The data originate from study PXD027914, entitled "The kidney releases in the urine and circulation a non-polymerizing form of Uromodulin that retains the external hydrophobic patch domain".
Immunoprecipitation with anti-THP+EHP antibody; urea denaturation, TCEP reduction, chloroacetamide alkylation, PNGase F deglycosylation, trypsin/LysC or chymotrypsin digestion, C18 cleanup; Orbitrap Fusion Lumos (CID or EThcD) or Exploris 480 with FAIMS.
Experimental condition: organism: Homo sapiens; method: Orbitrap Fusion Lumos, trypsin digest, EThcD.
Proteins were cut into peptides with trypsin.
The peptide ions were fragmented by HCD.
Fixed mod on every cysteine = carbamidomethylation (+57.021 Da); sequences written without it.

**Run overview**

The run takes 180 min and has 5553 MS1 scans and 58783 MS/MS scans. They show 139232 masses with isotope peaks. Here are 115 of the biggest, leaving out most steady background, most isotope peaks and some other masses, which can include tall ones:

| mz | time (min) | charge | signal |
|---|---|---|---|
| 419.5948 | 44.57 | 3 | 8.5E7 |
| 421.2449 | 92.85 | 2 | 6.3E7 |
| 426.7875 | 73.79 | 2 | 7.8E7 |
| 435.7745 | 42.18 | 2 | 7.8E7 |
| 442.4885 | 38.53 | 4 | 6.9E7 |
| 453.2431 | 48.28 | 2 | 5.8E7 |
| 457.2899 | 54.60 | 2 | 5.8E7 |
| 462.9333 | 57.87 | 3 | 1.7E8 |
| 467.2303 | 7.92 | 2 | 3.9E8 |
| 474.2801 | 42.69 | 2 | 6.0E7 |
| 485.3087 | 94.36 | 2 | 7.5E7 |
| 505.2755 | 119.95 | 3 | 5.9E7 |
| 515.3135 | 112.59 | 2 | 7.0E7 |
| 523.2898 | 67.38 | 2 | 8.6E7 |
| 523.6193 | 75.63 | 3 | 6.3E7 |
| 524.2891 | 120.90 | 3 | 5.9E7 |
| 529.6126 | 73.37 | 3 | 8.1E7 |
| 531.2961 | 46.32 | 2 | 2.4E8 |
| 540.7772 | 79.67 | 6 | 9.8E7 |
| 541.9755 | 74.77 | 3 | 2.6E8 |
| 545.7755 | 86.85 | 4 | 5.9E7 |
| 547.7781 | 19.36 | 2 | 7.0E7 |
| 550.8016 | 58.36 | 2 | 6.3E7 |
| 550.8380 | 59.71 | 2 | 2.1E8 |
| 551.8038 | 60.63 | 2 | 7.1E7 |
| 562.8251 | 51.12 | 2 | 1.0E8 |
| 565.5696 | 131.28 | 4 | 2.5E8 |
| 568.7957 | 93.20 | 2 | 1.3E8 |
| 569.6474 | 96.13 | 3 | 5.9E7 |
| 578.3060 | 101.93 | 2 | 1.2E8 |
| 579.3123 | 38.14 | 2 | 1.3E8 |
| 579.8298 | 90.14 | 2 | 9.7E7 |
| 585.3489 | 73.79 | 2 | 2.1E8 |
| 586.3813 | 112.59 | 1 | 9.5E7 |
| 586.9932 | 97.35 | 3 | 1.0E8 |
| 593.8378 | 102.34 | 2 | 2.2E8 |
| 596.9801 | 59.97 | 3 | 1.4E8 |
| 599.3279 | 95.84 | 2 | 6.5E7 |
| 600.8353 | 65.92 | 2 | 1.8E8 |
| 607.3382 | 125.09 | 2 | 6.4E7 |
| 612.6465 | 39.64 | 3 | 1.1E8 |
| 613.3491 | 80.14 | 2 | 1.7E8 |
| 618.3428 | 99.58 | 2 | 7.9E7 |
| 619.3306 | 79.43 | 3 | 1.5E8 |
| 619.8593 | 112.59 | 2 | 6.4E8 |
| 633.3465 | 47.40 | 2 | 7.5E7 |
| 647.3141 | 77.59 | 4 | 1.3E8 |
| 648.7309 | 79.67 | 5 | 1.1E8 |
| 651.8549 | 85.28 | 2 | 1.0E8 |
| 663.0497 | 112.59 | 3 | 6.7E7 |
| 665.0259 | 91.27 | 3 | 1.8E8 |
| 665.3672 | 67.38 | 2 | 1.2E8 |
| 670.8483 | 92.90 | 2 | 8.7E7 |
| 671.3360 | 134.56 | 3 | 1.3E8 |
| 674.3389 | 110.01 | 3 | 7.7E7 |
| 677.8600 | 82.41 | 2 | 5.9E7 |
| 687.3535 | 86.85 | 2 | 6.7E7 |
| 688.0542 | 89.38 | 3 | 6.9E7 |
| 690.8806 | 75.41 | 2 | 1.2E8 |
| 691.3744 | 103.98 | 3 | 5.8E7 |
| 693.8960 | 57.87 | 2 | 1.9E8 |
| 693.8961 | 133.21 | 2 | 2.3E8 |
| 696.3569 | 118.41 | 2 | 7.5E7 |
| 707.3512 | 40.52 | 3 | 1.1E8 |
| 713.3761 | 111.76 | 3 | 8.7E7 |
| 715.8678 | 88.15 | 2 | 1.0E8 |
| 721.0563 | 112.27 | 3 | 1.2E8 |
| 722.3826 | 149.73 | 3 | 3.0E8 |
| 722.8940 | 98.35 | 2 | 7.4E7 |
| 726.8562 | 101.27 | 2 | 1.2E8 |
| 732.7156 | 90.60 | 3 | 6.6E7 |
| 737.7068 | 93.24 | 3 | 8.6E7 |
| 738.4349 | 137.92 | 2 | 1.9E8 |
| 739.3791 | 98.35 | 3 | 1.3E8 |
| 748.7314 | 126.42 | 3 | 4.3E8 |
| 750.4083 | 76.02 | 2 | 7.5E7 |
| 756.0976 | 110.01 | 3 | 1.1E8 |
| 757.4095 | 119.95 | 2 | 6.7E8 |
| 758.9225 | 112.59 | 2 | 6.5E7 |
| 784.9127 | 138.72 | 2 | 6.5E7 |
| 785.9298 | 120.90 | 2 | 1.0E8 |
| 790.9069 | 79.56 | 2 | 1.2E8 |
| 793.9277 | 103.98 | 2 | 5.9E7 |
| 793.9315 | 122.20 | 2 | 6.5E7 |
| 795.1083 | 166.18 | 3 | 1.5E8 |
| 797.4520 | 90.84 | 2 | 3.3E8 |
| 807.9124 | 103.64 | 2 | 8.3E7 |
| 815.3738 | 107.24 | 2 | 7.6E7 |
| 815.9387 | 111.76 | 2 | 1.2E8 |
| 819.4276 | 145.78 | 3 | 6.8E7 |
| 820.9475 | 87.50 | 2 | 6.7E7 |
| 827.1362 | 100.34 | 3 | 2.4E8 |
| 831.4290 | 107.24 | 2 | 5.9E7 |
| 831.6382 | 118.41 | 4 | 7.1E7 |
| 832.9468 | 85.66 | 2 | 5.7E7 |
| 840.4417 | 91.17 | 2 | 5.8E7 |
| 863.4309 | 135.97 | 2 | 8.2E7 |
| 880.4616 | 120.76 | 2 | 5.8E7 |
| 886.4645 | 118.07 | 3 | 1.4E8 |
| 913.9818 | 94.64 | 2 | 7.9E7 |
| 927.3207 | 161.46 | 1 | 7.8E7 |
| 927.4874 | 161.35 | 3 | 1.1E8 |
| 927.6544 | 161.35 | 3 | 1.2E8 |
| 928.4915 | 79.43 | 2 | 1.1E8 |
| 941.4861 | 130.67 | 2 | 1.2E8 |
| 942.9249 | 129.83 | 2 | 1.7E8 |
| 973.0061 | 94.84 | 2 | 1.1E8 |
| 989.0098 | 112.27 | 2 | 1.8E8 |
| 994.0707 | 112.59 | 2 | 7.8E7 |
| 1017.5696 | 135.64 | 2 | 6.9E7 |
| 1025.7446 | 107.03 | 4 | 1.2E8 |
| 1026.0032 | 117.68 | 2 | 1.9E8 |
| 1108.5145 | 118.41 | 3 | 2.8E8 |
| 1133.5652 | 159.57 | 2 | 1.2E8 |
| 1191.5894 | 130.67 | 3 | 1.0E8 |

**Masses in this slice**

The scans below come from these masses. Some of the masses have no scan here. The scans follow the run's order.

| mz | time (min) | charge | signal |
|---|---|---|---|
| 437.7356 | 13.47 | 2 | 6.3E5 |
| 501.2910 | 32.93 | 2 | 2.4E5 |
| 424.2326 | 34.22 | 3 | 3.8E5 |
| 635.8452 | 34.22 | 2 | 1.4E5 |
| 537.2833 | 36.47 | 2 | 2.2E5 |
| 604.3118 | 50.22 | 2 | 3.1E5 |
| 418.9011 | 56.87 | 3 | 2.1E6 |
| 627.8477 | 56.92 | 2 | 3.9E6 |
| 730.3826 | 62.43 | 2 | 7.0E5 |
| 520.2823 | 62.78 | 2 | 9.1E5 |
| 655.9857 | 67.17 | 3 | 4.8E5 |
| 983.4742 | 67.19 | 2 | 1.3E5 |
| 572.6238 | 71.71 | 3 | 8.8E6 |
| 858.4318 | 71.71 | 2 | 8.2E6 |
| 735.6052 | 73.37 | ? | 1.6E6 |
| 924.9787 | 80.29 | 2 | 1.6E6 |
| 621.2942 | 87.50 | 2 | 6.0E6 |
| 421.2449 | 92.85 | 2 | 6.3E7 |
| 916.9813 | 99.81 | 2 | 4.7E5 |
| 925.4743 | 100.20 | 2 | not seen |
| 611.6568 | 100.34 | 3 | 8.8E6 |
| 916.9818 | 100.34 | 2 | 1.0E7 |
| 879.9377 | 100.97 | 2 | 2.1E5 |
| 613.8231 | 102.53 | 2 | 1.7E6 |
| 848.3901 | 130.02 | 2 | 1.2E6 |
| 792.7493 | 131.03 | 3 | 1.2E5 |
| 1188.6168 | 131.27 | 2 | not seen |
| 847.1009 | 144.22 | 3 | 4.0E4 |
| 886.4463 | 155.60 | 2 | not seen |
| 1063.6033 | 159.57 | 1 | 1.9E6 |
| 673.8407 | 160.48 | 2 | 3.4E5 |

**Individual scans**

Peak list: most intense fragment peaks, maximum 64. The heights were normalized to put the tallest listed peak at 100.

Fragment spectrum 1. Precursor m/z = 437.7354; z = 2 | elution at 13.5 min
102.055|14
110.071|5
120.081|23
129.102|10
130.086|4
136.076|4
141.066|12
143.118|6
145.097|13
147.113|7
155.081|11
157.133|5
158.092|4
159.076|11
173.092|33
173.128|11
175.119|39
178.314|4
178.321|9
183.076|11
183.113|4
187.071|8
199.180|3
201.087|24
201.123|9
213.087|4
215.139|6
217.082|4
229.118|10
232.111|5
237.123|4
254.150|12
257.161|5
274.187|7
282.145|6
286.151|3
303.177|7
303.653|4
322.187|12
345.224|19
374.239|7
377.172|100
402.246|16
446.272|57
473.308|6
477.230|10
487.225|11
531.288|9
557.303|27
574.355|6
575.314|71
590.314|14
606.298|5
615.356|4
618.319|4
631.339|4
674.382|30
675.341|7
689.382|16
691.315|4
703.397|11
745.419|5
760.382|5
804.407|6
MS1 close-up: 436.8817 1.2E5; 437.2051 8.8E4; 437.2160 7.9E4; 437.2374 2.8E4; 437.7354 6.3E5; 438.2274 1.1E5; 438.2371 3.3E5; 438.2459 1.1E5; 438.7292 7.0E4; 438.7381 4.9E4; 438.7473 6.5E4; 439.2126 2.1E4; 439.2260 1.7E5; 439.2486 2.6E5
Peak identities:
  175.119 y1
  274.187 y2
  345.224 y3
  446.272 y4
  575.314 y5
  674.382 y6
  745.419 y7
  201.087 b2
  158.092 y1-NH3
  257.161 y2-NH3
  557.303 y5-H2O
  183.076 b2-H2O
  282.145 b3-H2O
  102.055 a1
  173.092 a2
  201.123 int(VE-CO)
  229.118 int(VE)
Best candidate: EAVETAVR (99%)
Probable second peptide in the scan: SRGEGFGSEVQR [z=3] - y2 303.177, y3 402.246, b5 487.225, y4 531.288, y5 618.319, y6 675.341, b7 691.315

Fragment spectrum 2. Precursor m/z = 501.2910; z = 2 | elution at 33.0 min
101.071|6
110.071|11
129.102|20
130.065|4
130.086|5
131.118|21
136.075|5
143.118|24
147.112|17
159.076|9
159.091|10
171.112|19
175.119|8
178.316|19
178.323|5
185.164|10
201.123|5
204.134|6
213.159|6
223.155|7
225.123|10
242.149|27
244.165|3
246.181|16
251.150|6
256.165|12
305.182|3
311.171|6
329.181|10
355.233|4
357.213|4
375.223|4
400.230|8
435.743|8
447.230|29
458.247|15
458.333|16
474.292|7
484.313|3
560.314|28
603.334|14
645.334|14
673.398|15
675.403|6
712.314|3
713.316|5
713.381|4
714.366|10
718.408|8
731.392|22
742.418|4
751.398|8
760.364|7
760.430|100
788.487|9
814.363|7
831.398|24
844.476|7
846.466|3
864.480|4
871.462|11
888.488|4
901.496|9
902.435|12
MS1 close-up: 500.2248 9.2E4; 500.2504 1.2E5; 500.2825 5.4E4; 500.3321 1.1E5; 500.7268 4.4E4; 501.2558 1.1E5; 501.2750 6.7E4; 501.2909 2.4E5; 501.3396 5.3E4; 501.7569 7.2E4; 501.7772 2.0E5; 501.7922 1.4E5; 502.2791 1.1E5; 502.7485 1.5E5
Peak identities:
  175.119 y1
  447.230 y4
  560.314 y5
  673.398 y6
  760.430 y7
  888.488 y8
  242.149 b2
  329.181 b3
  742.418 y7-H2O
  871.462 y8-NH3
  435.743 y8-H2O^2
  225.123 b2-NH3
  311.171 b3-H2O
  101.071 immonium Q
Best candidate: LQSLIGSQR (99%)

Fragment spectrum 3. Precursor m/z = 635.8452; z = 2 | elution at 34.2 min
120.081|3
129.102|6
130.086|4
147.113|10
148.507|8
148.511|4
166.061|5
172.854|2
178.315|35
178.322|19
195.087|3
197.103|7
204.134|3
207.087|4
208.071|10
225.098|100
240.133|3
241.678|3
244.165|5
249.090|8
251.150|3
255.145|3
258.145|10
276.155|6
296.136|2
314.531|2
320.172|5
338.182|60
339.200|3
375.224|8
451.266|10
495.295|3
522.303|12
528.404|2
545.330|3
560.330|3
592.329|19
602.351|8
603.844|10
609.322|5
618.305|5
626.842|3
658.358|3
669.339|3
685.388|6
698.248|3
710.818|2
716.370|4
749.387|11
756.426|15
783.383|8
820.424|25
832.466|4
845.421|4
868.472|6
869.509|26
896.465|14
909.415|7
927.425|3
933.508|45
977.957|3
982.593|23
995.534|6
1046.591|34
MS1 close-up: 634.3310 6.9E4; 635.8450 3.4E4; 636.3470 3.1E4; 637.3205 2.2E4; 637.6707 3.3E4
Peak identities:
  147.113 y1
  276.155 y2
  375.224 y3
  545.330 y5
  602.351 y6
  749.387 y7
  820.424 y8
  933.508 y9
  1046.591 y10
  592.329 y11^2
  225.098 b2
  338.182 b3
  451.266 b4
  522.303 b5
  669.339 b6
  783.383 b8
  896.465 b9
  995.534 b10
  129.102 y1-H2O
  130.086 y1-NH3
  258.145 y2-H2O
  685.388 y7-CH4SO
  756.426 y8-CH4SO
  869.509 y9-CH4SO
  982.593 y10-CH4SO
  560.330 y11-CH4SO^2
  207.087 b2-H2O
  320.172 b3-H2O
  832.466 b9-CH4SO
  197.103 a2
  868.472 a9
  603.844 precursor-CH4SO^2
  626.842 precursor-H2O^2
  251.150 int(HL)
Best candidate: SHLLAM[Oxidation]GGLVEK (99%)

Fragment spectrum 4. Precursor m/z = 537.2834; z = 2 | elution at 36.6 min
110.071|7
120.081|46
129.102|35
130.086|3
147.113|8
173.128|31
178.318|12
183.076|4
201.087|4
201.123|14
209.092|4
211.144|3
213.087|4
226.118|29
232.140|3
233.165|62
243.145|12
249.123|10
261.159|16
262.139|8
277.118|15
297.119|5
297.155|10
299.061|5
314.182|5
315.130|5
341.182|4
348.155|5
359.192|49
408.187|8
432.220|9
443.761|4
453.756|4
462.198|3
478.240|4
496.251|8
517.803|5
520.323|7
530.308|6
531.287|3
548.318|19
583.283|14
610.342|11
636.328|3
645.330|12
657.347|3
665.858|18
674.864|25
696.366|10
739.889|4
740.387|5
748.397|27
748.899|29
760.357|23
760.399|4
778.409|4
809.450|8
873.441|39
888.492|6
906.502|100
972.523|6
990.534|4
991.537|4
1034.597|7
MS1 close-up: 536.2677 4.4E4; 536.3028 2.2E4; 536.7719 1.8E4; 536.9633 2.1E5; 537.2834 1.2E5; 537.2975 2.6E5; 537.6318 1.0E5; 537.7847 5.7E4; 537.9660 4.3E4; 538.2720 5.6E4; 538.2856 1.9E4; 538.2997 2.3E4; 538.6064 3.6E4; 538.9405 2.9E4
Peak identities:
  232.140 y2
  432.220 y4
  531.287 y5
  645.330 y6
  760.357 y7
  873.441 y8
  201.123 b2
  478.240 y9-NH3^2
  173.128 a2
Best candidate: TVIDNVAEGR (99%)
Probable second peptide in the scan: IFEANKPLLSHPDK [z=3] - y1 147.113, b2 261.159, y2 262.139, y3 359.192, y4 496.251, y5 583.283, y6 696.366, y7 809.450, y8 906.502, y9 1034.597

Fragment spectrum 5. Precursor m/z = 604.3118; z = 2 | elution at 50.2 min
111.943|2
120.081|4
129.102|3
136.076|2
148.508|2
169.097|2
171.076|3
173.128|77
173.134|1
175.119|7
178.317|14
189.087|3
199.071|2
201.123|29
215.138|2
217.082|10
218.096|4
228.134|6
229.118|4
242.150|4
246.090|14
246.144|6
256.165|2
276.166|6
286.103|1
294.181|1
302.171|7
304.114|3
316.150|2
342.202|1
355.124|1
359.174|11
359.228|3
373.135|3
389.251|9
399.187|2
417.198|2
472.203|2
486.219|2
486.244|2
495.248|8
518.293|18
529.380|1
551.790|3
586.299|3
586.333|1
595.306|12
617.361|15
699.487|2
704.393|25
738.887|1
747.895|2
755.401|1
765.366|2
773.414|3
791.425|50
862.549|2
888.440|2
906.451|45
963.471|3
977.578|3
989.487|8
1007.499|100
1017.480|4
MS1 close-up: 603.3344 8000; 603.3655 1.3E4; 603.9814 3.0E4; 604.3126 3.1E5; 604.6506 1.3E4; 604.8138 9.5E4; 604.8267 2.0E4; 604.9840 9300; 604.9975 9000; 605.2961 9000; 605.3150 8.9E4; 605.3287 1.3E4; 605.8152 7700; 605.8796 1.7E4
Peak identities:
  175.119 y1
  276.166 y2
  389.251 y3
  518.293 y4
  617.361 y5
  704.393 y6
  791.425 y7
  906.451 y8
  1007.499 y9
  201.123 b2
  302.171 b3
  417.198 b4
  773.414 y7-H2O
  888.440 y8-H2O
  989.487 y9-H2O
  495.248 y9-H2O^2
  551.790 y10-H2O^2
  399.187 b4-H2O
  486.219 b5-H2O
  173.128 a2
  595.306 precursor-H2O^2
  189.087 int(TD-CO)
  199.071 int(TD-H2O)
  215.138 int(LT)
  217.082 int(TD)
  229.118 int(VE)
  286.103 int(TDS-H2O)
  304.114 int(TDS)
  316.150 int(SVE)
  342.202 int(VEL)
Best candidate: SLTDSSVELTR (99%)

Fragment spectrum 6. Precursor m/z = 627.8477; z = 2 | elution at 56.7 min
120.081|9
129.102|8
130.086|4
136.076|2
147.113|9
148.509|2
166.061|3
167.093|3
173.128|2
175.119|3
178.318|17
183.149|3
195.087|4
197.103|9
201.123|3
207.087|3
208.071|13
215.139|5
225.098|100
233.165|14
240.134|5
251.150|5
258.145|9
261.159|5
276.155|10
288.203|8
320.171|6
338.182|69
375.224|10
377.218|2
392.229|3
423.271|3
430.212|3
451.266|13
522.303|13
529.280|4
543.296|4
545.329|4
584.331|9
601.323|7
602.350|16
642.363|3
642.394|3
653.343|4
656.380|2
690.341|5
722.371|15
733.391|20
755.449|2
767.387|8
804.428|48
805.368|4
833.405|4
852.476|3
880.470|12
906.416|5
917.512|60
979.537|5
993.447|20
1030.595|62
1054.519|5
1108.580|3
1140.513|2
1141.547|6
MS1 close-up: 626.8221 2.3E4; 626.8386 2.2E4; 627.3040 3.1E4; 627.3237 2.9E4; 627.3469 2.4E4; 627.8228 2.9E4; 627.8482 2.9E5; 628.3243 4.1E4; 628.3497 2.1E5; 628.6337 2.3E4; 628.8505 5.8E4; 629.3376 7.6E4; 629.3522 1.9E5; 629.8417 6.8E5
Compared with scan 3, this peptide measures about 15.99 Da lighter. Recurring here: scan 3's b3, b4, b5, y1, y2, y3, y5 and y6. Shifted by that mass: scan 3's b6 to 653.343, b8 to 767.387, b9 to 880.470, b10 to 979.537, y7 to 733.391.
Peak identities:
  147.113 y1
  276.155 y2
  375.224 y3
  545.329 y5
  602.350 y6
  733.391 y7
  804.428 y8
  917.512 y9
  1030.595 y10
  584.331 y11^2
  225.098 b2
  338.182 b3
  451.266 b4
  522.303 b5
  653.343 b6
  767.387 b8
  880.470 b9
  979.537 b10
  1108.580 b11
  129.102 y1-H2O
  130.086 y1-NH3
  258.145 y2-H2O
  207.087 b2-H2O
  320.171 b3-H2O
  197.103 a2
  423.271 a4
  852.476 a9
  251.150 int(HL)
Best candidate: SHLLAMGGLVEK (99%)
Probable second peptide in the scan: LFSTDSEADLR [z=2] - y1 175.119, b2 261.159, y2 288.203, y6 690.341, y7 805.368, y8 906.416, y9 993.447, y10 1140.513

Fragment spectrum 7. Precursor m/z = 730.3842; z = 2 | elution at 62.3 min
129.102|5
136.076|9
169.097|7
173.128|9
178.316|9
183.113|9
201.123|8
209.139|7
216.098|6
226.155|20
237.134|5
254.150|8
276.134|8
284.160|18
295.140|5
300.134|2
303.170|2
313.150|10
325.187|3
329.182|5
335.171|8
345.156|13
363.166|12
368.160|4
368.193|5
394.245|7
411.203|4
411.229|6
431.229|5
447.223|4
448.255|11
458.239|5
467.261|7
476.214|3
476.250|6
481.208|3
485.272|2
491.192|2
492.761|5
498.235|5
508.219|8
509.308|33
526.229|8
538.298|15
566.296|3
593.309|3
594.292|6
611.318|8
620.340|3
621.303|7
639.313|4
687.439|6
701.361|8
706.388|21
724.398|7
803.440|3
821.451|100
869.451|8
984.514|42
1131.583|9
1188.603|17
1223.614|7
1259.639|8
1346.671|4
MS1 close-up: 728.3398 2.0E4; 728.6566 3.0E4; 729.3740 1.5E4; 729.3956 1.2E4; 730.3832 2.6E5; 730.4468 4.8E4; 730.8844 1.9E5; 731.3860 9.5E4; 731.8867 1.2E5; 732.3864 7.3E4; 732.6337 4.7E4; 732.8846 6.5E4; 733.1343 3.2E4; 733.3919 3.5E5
Peak identities:
  284.160 y3
  509.308 y5
  724.398 y7
  821.451 y8
  411.229 y8^2
  984.514 y9
  492.761 y9^2
  1131.583 y10
  566.296 y10^2
  1188.603 y11
  1259.639 y12
  1346.671 y13
  201.123 b2
  329.182 b4
  476.250 b5
  639.313 b6
  169.097 y2-H2O
  394.245 y4-H2O
  620.340 y6-NH3
  706.388 y7-H2O
  803.440 y8-H2O
  183.113 b2-H2O
  254.150 b3-H2O
  458.239 b5-H2O
  621.303 b6-H2O
  173.128 a2
  448.255 a5
  611.318 a6
  216.098 int(SQ)
  226.155 int(PK)
  276.134 int(AGF)
  295.140 int(PSQ-H2O)
  313.150 int(PSQ)
  363.166 int(SAGF)
  368.160 int(GFY)
  476.214 int(YPSQ)
  538.298 int(PSQPK)
  136.076 immonium Y
Best candidate: LSAGFYPSQPKPAP (99%)

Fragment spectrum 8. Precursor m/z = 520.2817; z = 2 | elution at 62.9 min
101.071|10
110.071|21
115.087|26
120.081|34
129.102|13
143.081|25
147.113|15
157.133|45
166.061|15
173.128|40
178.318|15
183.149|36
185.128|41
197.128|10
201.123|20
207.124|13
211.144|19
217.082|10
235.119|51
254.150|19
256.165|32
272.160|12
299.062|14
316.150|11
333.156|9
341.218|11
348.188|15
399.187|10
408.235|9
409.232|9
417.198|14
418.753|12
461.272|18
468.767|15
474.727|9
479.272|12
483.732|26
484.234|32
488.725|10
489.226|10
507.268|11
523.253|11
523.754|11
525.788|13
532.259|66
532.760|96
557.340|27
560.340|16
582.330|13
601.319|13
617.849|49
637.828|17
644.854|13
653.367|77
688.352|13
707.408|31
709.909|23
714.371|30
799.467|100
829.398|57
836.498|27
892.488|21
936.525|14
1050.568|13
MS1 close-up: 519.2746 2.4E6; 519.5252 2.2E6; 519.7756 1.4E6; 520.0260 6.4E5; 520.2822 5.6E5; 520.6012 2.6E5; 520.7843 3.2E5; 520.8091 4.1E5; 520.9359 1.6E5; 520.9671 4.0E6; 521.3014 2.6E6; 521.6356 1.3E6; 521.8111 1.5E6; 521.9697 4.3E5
Peak identities:
  147.113 y1
  348.188 y4
  461.272 y5
  560.340 y6
  707.408 y7
  892.488 y9
  333.156 b3
  129.102 y1-H2O
  272.160 y6-NH3^2
  409.232 y8-H2O^2
  101.071 immonium Q
  120.081 immonium F
Best candidate: FGQFVLSGGK (90%)

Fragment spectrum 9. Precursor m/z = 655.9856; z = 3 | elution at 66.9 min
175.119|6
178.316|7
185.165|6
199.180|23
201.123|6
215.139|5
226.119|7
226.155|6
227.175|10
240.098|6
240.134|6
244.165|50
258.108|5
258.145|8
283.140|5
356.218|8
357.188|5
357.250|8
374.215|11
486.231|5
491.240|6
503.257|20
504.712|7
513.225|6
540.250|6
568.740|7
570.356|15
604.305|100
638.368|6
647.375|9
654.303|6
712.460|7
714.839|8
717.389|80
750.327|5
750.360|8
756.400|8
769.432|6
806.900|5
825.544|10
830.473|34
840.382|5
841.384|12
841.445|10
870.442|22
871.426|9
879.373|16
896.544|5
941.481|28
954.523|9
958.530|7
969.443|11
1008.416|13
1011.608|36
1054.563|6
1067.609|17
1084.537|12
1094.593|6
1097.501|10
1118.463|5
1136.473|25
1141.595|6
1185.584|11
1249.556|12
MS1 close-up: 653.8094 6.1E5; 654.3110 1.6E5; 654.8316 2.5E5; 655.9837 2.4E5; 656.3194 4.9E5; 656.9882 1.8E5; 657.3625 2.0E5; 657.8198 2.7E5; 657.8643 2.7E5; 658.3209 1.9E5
Peak identities:
  175.119 y1
  374.215 y3
  503.257 y4
  604.305 y5
  717.389 y6
  830.473 y7
  958.530 y8
  750.327 b6
  879.373 b7
  1008.416 b8
  504.712 b8^2
  1136.473 b9
  568.740 b9^2
  1249.556 b10
  357.188 y3-NH3
  486.231 y4-NH3
  1118.463 b9-H2O
  201.123 a2
  199.180 int(LI-CO)
  215.139 int(IT)
  227.175 int(LI)
  240.098 int(EQ-H2O)
  258.108 int(EQ)
Best candidate: LDKDDYEEQLITEQAR (99%)

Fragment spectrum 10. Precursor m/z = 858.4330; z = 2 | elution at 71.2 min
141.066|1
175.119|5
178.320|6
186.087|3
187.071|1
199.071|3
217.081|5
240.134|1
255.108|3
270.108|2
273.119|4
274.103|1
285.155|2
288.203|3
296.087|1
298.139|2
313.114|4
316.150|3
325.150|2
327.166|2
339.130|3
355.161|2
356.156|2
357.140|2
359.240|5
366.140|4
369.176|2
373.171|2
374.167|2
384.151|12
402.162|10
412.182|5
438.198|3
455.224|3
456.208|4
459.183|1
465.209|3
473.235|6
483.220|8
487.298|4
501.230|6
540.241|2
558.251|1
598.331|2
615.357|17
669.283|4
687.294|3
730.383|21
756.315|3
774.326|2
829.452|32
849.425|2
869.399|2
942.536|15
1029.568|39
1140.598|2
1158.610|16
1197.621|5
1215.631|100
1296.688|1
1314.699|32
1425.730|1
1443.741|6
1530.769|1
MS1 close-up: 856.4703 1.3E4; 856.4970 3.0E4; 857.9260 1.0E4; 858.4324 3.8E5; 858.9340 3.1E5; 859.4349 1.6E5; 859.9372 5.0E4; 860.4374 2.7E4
Peak identities:
  175.119 y1
  288.203 y2
  359.240 y3
  487.298 y4
  615.357 y5
  730.383 y6
  829.452 y7
  942.536 y8
  1029.568 y9
  1158.610 y10
  1215.631 y11
  1314.699 y12
  1443.741 y13
  1530.769 y14
  186.087 b3
  273.119 b4
  402.162 b5
  501.230 b6
  558.251 b7
  687.294 b8
  774.326 b9
  598.331 y5-NH3
  1140.598 y10-H2O
  1197.621 y11-H2O
  1296.688 y12-H2O
  1425.730 y13-H2O
  255.108 b4-H2O
  384.151 b5-H2O
  483.220 b6-H2O
  540.241 b7-H2O
  669.283 b8-H2O
  756.315 b9-H2O
  869.399 b10-H2O
  374.167 a5
  473.235 a6
  849.425 precursor-H2O^2
  187.071 int(GE)
  199.071 int(SE-H2O)
  217.081 int(SE)
  274.103 int(GES)
  298.139 int(SEV-H2O)
  316.150 int(SEV)
  373.171 int(SEVG)
Best candidate: GGASEVGESIVDQQALR (99%)

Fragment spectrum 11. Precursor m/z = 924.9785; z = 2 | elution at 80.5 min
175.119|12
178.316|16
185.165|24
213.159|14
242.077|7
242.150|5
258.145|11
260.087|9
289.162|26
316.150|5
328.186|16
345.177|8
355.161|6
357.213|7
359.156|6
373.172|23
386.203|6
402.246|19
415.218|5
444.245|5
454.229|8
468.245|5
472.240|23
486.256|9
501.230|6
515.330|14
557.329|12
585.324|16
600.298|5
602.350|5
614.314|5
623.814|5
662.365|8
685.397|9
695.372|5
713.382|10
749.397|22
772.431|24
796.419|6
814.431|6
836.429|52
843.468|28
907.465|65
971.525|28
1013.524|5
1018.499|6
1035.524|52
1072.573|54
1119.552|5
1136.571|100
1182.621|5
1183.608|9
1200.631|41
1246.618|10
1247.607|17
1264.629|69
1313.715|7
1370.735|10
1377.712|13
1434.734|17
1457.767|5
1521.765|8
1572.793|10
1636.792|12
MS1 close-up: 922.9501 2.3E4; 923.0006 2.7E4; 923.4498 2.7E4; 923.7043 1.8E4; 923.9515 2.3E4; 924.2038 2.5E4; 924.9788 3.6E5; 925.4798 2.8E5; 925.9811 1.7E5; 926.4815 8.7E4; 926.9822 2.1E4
Peak identities:
  175.119 y1
  289.162 y2
  402.246 y3
  515.330 y4
  662.365 y5
  749.397 y6
  836.429 y7
  907.465 y8
  1035.524 y9
  1136.571 y10
  1264.629 y11
  1377.712 y12
  1434.734 y13
  1521.765 y14
  1636.792 y15
  213.159 b2
  328.186 b3
  415.218 b4
  472.240 b5
  585.324 b6
  713.382 b7
  814.431 b8
  1013.524 b10
  685.397 y6-CH4SO
  772.431 y7-CH4SO
  843.468 y8-CH4SO
  971.525 y9-CH4SO
  1018.499 y9-NH3
  1072.573 y10-CH4SO
  1119.552 y10-NH3
  1200.631 y11-CH4SO
  1246.618 y11-H2O
  1247.607 y11-NH3
  623.814 y11-H2O^2
  1313.715 y12-CH4SO
  1370.735 y13-CH4SO
  1457.767 y14-CH4SO
  1572.793 y15-CH4SO
  695.372 b7-H2O
  796.419 b8-H2O
  185.165 a2
  444.245 a5
  557.329 a6
  242.077 int(DSG-H2O)
  242.150 int(LQ)
  258.145 int(SGL)
  260.087 int(DSG)
  316.150 int(LDS)
  373.172 int(LDSG)
  386.203 int(SGLQ)
Best candidate: VLDSGLQTQASSM[Oxidation]LLNR (99%)

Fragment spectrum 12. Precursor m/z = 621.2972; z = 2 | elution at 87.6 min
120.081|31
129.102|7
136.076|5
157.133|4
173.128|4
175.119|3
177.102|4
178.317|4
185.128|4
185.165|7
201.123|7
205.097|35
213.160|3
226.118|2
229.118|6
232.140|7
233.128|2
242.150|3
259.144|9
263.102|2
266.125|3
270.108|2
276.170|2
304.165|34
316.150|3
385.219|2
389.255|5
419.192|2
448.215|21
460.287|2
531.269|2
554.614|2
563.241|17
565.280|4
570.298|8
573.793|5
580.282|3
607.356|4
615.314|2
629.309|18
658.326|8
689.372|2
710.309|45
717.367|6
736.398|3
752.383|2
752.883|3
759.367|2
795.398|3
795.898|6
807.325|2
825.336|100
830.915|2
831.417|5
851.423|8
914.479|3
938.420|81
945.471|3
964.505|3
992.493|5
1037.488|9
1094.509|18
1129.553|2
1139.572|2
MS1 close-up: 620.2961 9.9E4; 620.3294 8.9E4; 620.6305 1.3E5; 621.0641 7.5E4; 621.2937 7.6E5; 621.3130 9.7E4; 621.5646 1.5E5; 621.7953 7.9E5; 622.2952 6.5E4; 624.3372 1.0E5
Peak identities:
  175.119 y1
  232.140 y2
  448.215 y4
  563.241 y5
  710.309 y6
  825.336 y7
  938.420 y8
  1037.488 y9
  1094.509 y10
  205.097 b2
  304.165 b3
  807.325 y7-H2O
  177.102 a2
  276.170 a3
  185.165 int(VI-CO)
  201.123 int(ID-CO)
  213.160 int(VI)
  229.118 int(ID)
  263.102 int(DF)
  120.081 immonium F
Best candidate: FGVIDFDSEGR (90%)
Probable second peptide in the scan: RLDANFFQHQPYLDEFNKAK [z=4] - b3 385.219, y4 460.287, b5 570.298, y5 607.356, b6 717.367, y6 736.398, y7 851.423, y8 964.505, b8 992.493, b9 1129.553

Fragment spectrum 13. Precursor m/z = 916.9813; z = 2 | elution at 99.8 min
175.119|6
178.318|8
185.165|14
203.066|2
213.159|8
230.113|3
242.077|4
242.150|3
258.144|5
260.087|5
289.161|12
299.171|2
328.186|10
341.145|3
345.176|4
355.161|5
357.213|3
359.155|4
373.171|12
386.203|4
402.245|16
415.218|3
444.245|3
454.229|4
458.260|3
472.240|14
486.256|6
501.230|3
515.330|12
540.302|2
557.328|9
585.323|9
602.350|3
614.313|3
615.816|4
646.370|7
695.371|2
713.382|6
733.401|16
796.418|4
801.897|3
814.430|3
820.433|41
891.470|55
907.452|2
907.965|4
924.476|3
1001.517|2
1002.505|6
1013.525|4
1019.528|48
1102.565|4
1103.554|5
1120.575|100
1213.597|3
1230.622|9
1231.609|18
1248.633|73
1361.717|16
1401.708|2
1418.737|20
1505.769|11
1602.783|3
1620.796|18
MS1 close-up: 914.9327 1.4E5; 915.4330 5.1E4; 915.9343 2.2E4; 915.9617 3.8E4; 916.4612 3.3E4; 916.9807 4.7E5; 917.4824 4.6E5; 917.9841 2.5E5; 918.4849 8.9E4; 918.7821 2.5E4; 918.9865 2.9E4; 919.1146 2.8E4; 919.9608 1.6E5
Compared with scan 11, this peptide measures about 15.99 Da lighter. Shared peaks include that scan's b6, b7, b8, b10, y1, y2, y3 and y4. Moved by the same mass: scan 11's y5 to 646.370, y6 to 733.401, y7 to 820.433, y8 to 891.470, y9 to 1019.528.
Peak identities:
  175.119 y1
  289.161 y2
  402.245 y3
  515.330 y4
  646.370 y5
  733.401 y6
  820.433 y7
  891.470 y8
  1019.528 y9
  1120.575 y10
  1248.633 y11
  1361.717 y12
  1418.737 y13
  1505.769 y14
  1620.796 y15
  213.159 b2
  328.186 b3
  415.218 b4
  472.240 b5
  585.323 b6
  713.382 b7
  814.430 b8
  1013.525 b10
  1001.517 y9-H2O
  1002.505 y9-NH3
  1102.565 y10-H2O
  1103.554 y10-NH3
  1230.622 y11-H2O
  1231.609 y11-NH3
  615.816 y11-H2O^2
  1401.708 y13-NH3
  1602.783 y15-H2O
  801.897 y15-H2O^2
  454.229 b5-H2O
  695.371 b7-H2O
  796.418 b8-H2O
  924.476 b9-H2O
  185.165 a2
  444.245 a5
  557.328 a6
  907.965 precursor-H2O^2
  203.066 int(DS)
  230.113 int(QT)
  242.077 int(DSG-H2O)
  242.150 int(LQ)
  258.144 int(SGL)
  260.087 int(DSG)
  299.171 int(GLQ)
  373.171 int(LDSG)
  386.203 int(SGLQ)
Best candidate: VLDSGLQTQASSMLLNR (99%)

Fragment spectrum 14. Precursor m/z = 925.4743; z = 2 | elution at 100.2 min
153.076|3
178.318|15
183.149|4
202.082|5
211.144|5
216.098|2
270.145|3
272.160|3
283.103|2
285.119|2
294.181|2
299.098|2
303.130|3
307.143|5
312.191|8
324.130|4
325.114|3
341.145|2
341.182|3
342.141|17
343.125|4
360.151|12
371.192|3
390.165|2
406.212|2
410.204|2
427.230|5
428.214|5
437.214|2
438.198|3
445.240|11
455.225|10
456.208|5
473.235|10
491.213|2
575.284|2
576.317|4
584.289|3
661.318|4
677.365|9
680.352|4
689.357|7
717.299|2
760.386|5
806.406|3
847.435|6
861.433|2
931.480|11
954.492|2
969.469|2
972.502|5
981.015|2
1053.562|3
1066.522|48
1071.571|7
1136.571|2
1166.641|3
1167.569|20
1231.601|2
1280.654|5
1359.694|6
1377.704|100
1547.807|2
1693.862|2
Peak identities: -
Best candidate: none found

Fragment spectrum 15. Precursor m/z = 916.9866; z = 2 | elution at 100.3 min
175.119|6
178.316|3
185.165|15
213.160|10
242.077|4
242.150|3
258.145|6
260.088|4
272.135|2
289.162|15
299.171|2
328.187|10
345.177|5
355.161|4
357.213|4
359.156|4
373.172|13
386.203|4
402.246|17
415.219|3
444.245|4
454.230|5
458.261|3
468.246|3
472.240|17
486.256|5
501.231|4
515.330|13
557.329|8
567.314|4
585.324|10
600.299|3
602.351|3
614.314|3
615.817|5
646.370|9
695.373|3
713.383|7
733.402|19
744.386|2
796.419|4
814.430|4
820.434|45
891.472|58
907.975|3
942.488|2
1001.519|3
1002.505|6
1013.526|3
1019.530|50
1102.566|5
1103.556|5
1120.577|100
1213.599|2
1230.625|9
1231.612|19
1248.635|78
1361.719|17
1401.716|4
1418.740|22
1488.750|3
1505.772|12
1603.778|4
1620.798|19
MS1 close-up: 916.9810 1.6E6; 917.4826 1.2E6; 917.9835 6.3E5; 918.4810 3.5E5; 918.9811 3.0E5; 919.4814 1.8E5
The same precursor as scan 13 and at about the same time. Recurring here: that scan's y8, y9, y10, y11, y12, y13, y14 and y15.
Peak identities:
  175.119 y1
  289.162 y2
  402.246 y3
  515.330 y4
  646.370 y5
  733.402 y6
  820.434 y7
  891.472 y8
  1019.530 y9
  1120.577 y10
  1248.635 y11
  1361.719 y12
  1418.740 y13
  1505.772 y14
  1620.798 y15
  213.160 b2
  328.187 b3
  415.219 b4
  472.240 b5
  585.324 b6
  713.383 b7
  814.430 b8
  942.488 b9
  1013.526 b10
  272.135 y2-NH3
  1001.519 y9-H2O
  1002.505 y9-NH3
  1102.566 y10-H2O
  1103.556 y10-NH3
  1230.625 y11-H2O
  1231.612 y11-NH3
  615.817 y11-H2O^2
  1401.716 y13-NH3
  1488.750 y14-NH3
  744.386 y14-H2O^2
  1603.778 y15-NH3
  454.230 b5-H2O
  567.314 b6-H2O
  695.373 b7-H2O
  796.419 b8-H2O
  185.165 a2
  444.245 a5
  557.329 a6
  907.975 precursor-H2O^2
  242.077 int(DSG-H2O)
  242.150 int(LQ)
  258.145 int(SGL)
  260.088 int(DSG)
  299.171 int(GLQ)
  373.172 int(LDSG)
  386.203 int(SGLQ)
Best candidate: VLDSGLQTQASSMLLNR (90%)

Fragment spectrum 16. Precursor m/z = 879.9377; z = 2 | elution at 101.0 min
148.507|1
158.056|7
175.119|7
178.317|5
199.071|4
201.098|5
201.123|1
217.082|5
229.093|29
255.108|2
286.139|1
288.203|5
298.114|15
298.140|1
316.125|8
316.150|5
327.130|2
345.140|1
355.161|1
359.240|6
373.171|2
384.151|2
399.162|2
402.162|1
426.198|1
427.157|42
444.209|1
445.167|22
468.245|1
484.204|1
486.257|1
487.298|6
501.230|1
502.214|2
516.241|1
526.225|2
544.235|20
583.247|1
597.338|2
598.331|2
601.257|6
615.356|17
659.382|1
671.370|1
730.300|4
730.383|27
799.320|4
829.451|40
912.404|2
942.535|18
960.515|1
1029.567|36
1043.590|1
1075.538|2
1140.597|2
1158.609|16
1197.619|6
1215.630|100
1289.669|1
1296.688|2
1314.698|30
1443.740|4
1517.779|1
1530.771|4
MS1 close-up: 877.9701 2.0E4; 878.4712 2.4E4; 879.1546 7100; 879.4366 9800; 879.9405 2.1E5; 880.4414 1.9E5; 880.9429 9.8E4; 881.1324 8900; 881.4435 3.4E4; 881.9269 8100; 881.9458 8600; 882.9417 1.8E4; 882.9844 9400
Against scan 10, the neutral mass is about 43.01 Da heavier. The peaks in common include that scan's y7, y8, y9, y10, y11, y12, y13 and y14. Moved by the same mass: scan 10's b3 to 229.093, b4 to 316.125, b5 to 445.167, b6 to 544.235, b7 to 601.257.
Peak identities:
  175.119 y1
  288.203 y2
  359.240 y3
  487.298 y4
  615.356 y5
  730.383 y6
  829.451 y7
  942.535 y8
  1029.567 y9
  1158.609 y10
  1215.630 y11
  1314.698 y12
  1443.740 y13
  1530.771 y14
  158.056 b2
  229.093 b3
  316.125 b4
  445.167 b5
  544.235 b6
  601.257 b7
  730.300 b8
  598.331 y5-NH3
  1140.597 y10-H2O
  1197.619 y11-H2O
  1296.688 y12-H2O
  298.114 b4-H2O
  427.157 b5-H2O
  526.225 b6-H2O
  583.247 b7-H2O
  799.320 b9-H2O
  912.404 b10-H2O
  201.098 a3
  516.241 a6
  199.071 int(SE-H2O)
  201.123 int(SI)
  217.082 int(SE)
  286.139 int(EVG)
  298.140 int(SEV-H2O)
  316.150 int(SEV)
  345.140 int(GASE)
  373.171 int(SEVG)
Best candidate: [Carbamyl]-GGASEVGESIVDQQALR (85%)

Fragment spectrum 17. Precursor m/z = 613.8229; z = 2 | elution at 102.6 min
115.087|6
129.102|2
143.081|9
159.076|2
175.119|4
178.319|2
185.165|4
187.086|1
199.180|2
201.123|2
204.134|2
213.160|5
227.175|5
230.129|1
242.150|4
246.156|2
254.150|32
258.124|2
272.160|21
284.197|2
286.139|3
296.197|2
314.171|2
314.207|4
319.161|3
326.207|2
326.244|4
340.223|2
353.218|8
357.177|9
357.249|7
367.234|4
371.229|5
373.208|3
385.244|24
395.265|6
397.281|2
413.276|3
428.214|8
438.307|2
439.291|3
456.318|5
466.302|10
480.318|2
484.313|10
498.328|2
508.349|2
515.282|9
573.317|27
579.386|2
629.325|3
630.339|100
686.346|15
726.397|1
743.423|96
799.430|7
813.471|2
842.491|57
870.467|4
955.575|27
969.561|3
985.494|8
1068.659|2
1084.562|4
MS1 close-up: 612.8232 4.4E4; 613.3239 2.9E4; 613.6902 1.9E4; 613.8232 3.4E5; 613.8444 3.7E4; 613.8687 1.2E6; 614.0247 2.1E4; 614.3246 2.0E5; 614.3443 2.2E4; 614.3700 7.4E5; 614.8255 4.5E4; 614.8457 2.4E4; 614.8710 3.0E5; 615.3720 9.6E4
Peak identities:
  204.134 y2
  319.161 y3
  515.282 y5
  629.325 y6
  686.346 y7
  799.430 y8
  870.467 y9
  985.494 y10
  1084.562 y11
  143.081 b1
  242.150 b2
  357.177 b3
  428.214 b4
  129.102 y1-H2O
  115.087 a1
Best candidate: [Carbamyl]-VVDALGNPVDGK (40%)

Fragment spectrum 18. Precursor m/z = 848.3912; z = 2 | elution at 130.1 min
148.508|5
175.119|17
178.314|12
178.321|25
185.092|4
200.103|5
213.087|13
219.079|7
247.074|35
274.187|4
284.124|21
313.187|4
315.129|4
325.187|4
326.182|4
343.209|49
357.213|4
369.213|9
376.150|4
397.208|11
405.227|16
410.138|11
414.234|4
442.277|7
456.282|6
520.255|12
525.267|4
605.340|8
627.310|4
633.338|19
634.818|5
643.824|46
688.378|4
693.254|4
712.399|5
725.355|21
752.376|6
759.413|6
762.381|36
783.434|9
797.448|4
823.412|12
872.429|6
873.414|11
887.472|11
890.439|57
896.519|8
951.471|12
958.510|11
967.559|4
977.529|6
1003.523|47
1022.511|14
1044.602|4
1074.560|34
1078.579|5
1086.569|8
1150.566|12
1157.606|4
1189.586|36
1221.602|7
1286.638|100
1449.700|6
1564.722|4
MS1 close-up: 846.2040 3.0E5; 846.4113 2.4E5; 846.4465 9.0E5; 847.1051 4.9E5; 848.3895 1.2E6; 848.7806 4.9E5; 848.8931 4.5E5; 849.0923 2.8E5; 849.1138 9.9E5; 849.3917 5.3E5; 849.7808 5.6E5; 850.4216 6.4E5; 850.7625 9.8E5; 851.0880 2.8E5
Peak identities:
  175.119 y1
  274.187 y2
  405.227 y3
  520.255 y4
  633.338 y5
  762.381 y6
  890.439 y7
  1003.523 y8
  1074.560 y9
  1189.586 y10
  1286.638 y11
  643.824 y11^2
  1449.700 y12
  725.355 y12^2
  1564.722 y13
  247.074 b2
  410.138 b3
  693.254 b6
  872.429 y7-H2O
  873.414 y7-NH3
  634.818 y11-H2O^2
  219.079 a2
  185.092 int(PD-CO)
  213.087 int(PD)
  284.124 int(PDA)
  313.187 int(ALQ)
  376.150 int(DYP)
  397.208 int(PDAL)
  525.267 int(PDALQ)
Best candidate: MDYPDALQELDMVR (99%)

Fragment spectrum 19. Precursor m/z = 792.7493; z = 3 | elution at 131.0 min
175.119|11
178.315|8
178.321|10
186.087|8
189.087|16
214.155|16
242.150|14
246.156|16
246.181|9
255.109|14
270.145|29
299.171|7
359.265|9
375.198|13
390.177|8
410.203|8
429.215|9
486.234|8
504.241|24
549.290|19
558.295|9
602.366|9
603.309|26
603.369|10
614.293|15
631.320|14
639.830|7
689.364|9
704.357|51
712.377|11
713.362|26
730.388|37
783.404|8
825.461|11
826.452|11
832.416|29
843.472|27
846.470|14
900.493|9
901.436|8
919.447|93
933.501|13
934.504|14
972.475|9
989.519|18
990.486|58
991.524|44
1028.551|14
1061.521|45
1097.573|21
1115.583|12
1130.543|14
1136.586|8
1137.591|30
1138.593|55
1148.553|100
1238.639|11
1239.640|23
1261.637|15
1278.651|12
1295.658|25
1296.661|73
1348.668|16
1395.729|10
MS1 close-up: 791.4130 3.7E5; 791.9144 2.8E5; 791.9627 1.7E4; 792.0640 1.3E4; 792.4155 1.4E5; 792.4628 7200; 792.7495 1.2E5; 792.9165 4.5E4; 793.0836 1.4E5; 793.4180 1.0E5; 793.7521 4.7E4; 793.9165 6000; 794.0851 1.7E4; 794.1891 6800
Peak identities:
  175.119 y1
  246.156 y2
  375.198 y3
  504.241 y4
  603.309 y5
  704.357 y6
  832.416 y7
  919.447 y8
  990.486 y9
  1061.521 y10
  1148.553 y11
  1261.637 y12
  1348.668 y13
  242.150 b2
  631.320 b6
  730.388 b7
  843.472 b8
  900.493 b9
  1028.551 b10
  1115.583 b11
  901.436 y8-H2O
  972.475 y9-H2O
  1130.543 y11-H2O
  429.215 b4-NH3
  486.234 b5-NH3
  614.293 b6-NH3
  712.377 b7-H2O
  713.362 b7-NH3
  825.461 b8-H2O
  826.452 b8-NH3
  1097.573 b11-H2O
  214.155 a2
  186.087 int(GQ)
  299.171 int(LGQ)
  390.177 int(FGGQ)
Best candidate: QLFGGQVLGQSLSAASQTVEEAR (85%)

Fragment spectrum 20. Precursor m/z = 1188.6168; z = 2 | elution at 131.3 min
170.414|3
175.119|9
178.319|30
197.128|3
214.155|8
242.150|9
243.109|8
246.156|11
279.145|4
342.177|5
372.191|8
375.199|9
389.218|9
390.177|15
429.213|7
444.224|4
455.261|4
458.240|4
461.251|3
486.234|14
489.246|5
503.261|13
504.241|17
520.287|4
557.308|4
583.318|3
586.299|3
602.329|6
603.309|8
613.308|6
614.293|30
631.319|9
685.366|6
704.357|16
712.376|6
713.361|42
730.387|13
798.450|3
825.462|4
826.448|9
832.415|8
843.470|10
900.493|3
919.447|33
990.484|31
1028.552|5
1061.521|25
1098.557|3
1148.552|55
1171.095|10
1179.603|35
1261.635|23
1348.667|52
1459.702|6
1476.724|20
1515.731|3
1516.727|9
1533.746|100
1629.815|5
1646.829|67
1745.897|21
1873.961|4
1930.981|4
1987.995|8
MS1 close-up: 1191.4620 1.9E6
Same neutral mass as scan 19, at another charge and at about the same time. Shared peaks include scan 19's y6, y7, y8, y9, y10, y11, y12 and y13.
Peak identities:
  175.119 y1
  246.156 y2
  375.199 y3
  504.241 y4
  603.309 y5
  704.357 y6
  832.415 y7
  919.447 y8
  990.484 y9
  1061.521 y10
  1148.552 y11
  1261.635 y12
  1348.667 y13
  1476.724 y14
  1533.746 y15
  1646.829 y16
  1745.897 y17
  1873.961 y18
  1930.981 y19
  1987.995 y20
  242.150 b2
  389.218 b3
  503.261 b5
  631.319 b6
  730.387 b7
  843.470 b8
  900.493 b9
  1028.552 b10
  1459.702 y14-NH3
  1515.731 y15-H2O
  1516.727 y15-NH3
  1629.815 y16-NH3
  372.191 b3-NH3
  429.213 b4-NH3
  486.234 b5-NH3
  613.308 b6-H2O
  614.293 b6-NH3
  712.376 b7-H2O
  713.361 b7-NH3
  825.462 b8-H2O
  826.448 b8-NH3
  1098.557 b11-NH3
  214.155 a2
  1179.603 precursor-H2O^2
  243.109 int(GGQ)
  342.177 int(GGQV)
  390.177 int(FGGQ)
Best candidate: QLFGGQVLGQSLSAASQTVEEAR (75%) / QLFGGQVIGQSLSAASQTVEEAR (25%)
The I/L forms fit the peaks equally well.

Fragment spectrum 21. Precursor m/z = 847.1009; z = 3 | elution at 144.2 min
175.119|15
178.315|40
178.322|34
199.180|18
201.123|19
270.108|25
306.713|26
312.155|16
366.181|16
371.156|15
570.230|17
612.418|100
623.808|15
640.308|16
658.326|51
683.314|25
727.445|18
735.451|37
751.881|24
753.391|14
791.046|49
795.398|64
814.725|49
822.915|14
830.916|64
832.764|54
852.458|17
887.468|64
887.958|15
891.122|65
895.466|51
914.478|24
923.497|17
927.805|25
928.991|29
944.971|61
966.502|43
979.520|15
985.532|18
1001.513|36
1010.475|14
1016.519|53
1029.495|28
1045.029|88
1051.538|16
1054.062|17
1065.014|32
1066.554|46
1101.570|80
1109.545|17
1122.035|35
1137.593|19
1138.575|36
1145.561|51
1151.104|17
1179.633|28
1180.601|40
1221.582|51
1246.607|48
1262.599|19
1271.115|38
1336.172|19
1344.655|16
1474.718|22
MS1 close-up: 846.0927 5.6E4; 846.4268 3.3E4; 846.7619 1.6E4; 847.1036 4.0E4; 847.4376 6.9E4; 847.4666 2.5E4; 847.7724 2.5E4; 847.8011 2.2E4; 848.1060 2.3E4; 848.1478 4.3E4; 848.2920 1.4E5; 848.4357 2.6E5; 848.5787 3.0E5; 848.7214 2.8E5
Peak identities:
  175.119 y1
  612.418 y5
  306.713 y5^2
  727.445 y6
  887.468 y7
  1016.519 y8
  1145.561 y9
  1246.607 y10
  623.808 y10^2
  1474.718 y12
  822.915 y14^2
  928.991 y16^2
  985.532 y17^2
  1054.062 y18^2
  570.230 b4
  683.314 b5
  895.466 b7
  966.502 b8
  1180.601 b10
  753.391 b13-H2O^2
  312.155 int(DPV)
Best candidate: [Carbamyl]-PYEHILVAVDLTEECDPVIKR (65%)

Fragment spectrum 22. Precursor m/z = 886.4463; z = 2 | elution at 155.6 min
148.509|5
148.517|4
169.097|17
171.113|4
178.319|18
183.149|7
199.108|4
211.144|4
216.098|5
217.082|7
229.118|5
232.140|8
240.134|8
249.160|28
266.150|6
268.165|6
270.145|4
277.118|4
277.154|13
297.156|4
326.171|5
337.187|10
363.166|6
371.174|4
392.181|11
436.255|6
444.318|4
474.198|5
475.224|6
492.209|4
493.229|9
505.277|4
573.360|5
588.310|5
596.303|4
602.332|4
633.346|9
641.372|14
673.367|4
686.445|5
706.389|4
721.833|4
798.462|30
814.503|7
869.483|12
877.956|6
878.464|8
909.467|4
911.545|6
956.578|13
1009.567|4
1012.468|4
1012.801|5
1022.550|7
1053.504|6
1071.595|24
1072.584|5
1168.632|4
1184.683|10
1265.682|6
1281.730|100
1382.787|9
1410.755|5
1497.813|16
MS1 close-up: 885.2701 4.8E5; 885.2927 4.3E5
Peak identities: -
Best candidate: unknown

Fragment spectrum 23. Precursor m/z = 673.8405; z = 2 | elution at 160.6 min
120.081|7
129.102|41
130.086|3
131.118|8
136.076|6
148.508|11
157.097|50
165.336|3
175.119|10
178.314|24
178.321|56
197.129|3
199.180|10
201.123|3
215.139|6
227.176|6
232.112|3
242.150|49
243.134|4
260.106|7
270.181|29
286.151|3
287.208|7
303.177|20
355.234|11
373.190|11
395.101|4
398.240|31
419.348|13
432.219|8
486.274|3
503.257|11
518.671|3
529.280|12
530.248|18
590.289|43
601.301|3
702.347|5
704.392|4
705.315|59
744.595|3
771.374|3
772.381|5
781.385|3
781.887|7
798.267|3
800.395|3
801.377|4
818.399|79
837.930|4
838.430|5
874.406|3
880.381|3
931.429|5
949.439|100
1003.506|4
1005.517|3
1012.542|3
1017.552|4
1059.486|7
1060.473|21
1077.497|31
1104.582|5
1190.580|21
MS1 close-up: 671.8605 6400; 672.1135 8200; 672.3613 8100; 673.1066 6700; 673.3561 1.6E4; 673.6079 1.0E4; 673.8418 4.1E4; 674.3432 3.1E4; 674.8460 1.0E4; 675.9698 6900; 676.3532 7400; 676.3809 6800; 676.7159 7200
Peak identities: -
Best candidate: none found

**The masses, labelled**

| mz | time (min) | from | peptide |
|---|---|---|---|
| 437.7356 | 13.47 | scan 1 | EAVETAVR |
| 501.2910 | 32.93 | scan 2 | LQSLIGSQR |
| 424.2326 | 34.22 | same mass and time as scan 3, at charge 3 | SHLLAM[Oxidation]GGLVEK |
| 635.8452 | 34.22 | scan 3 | SHLLAM[Oxidation]GGLVEK |
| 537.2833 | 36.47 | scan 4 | TVIDNVAEGR |
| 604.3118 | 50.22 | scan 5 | SLTDSSVELTR |
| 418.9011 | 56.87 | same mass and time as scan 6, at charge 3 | SHLLAMGGLVEK |
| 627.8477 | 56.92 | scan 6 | SHLLAMGGLVEK |
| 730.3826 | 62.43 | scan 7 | LSAGFYPSQPKPAP |
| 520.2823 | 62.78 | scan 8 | FGQFVLSGGK |
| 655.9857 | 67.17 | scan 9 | LDKDDYEEQLITEQAR |
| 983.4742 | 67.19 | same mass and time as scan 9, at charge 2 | LDKDDYEEQLITEQAR |
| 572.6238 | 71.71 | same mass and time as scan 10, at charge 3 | GGASEVGESIVDQQALR |
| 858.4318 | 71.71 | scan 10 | GGASEVGESIVDQQALR |
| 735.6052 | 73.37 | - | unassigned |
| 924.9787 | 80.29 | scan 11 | VLDSGLQTQASSM[Oxidation]LLNR |
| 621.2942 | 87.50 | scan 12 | FGVIDFDSEGR |
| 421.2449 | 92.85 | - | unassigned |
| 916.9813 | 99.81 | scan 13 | VLDSGLQTQASSMLLNR |
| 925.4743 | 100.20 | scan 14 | unassigned |
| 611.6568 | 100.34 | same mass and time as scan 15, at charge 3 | VLDSGLQTQASSMLLNR |
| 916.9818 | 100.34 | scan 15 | VLDSGLQTQASSMLLNR |
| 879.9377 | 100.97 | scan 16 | [Carbamyl]-GGASEVGESIVDQQALR |
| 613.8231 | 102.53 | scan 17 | [Carbamyl]-VVDALGNPVDGK (only a guess) |
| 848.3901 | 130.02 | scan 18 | MDYPDALQELDMVR |
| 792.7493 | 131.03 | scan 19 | QLFGGQVLGQSLSAASQTVEEAR |
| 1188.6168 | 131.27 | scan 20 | QLFGGQVLGQSLSAASQTVEEAR (I or L uncertain) |
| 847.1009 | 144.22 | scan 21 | [Carbamyl]-PYEHILVAVDLTEECDPVIKR (uncertain) |
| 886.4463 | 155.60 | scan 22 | unassigned |
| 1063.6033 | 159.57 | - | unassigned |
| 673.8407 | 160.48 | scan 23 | unassigned |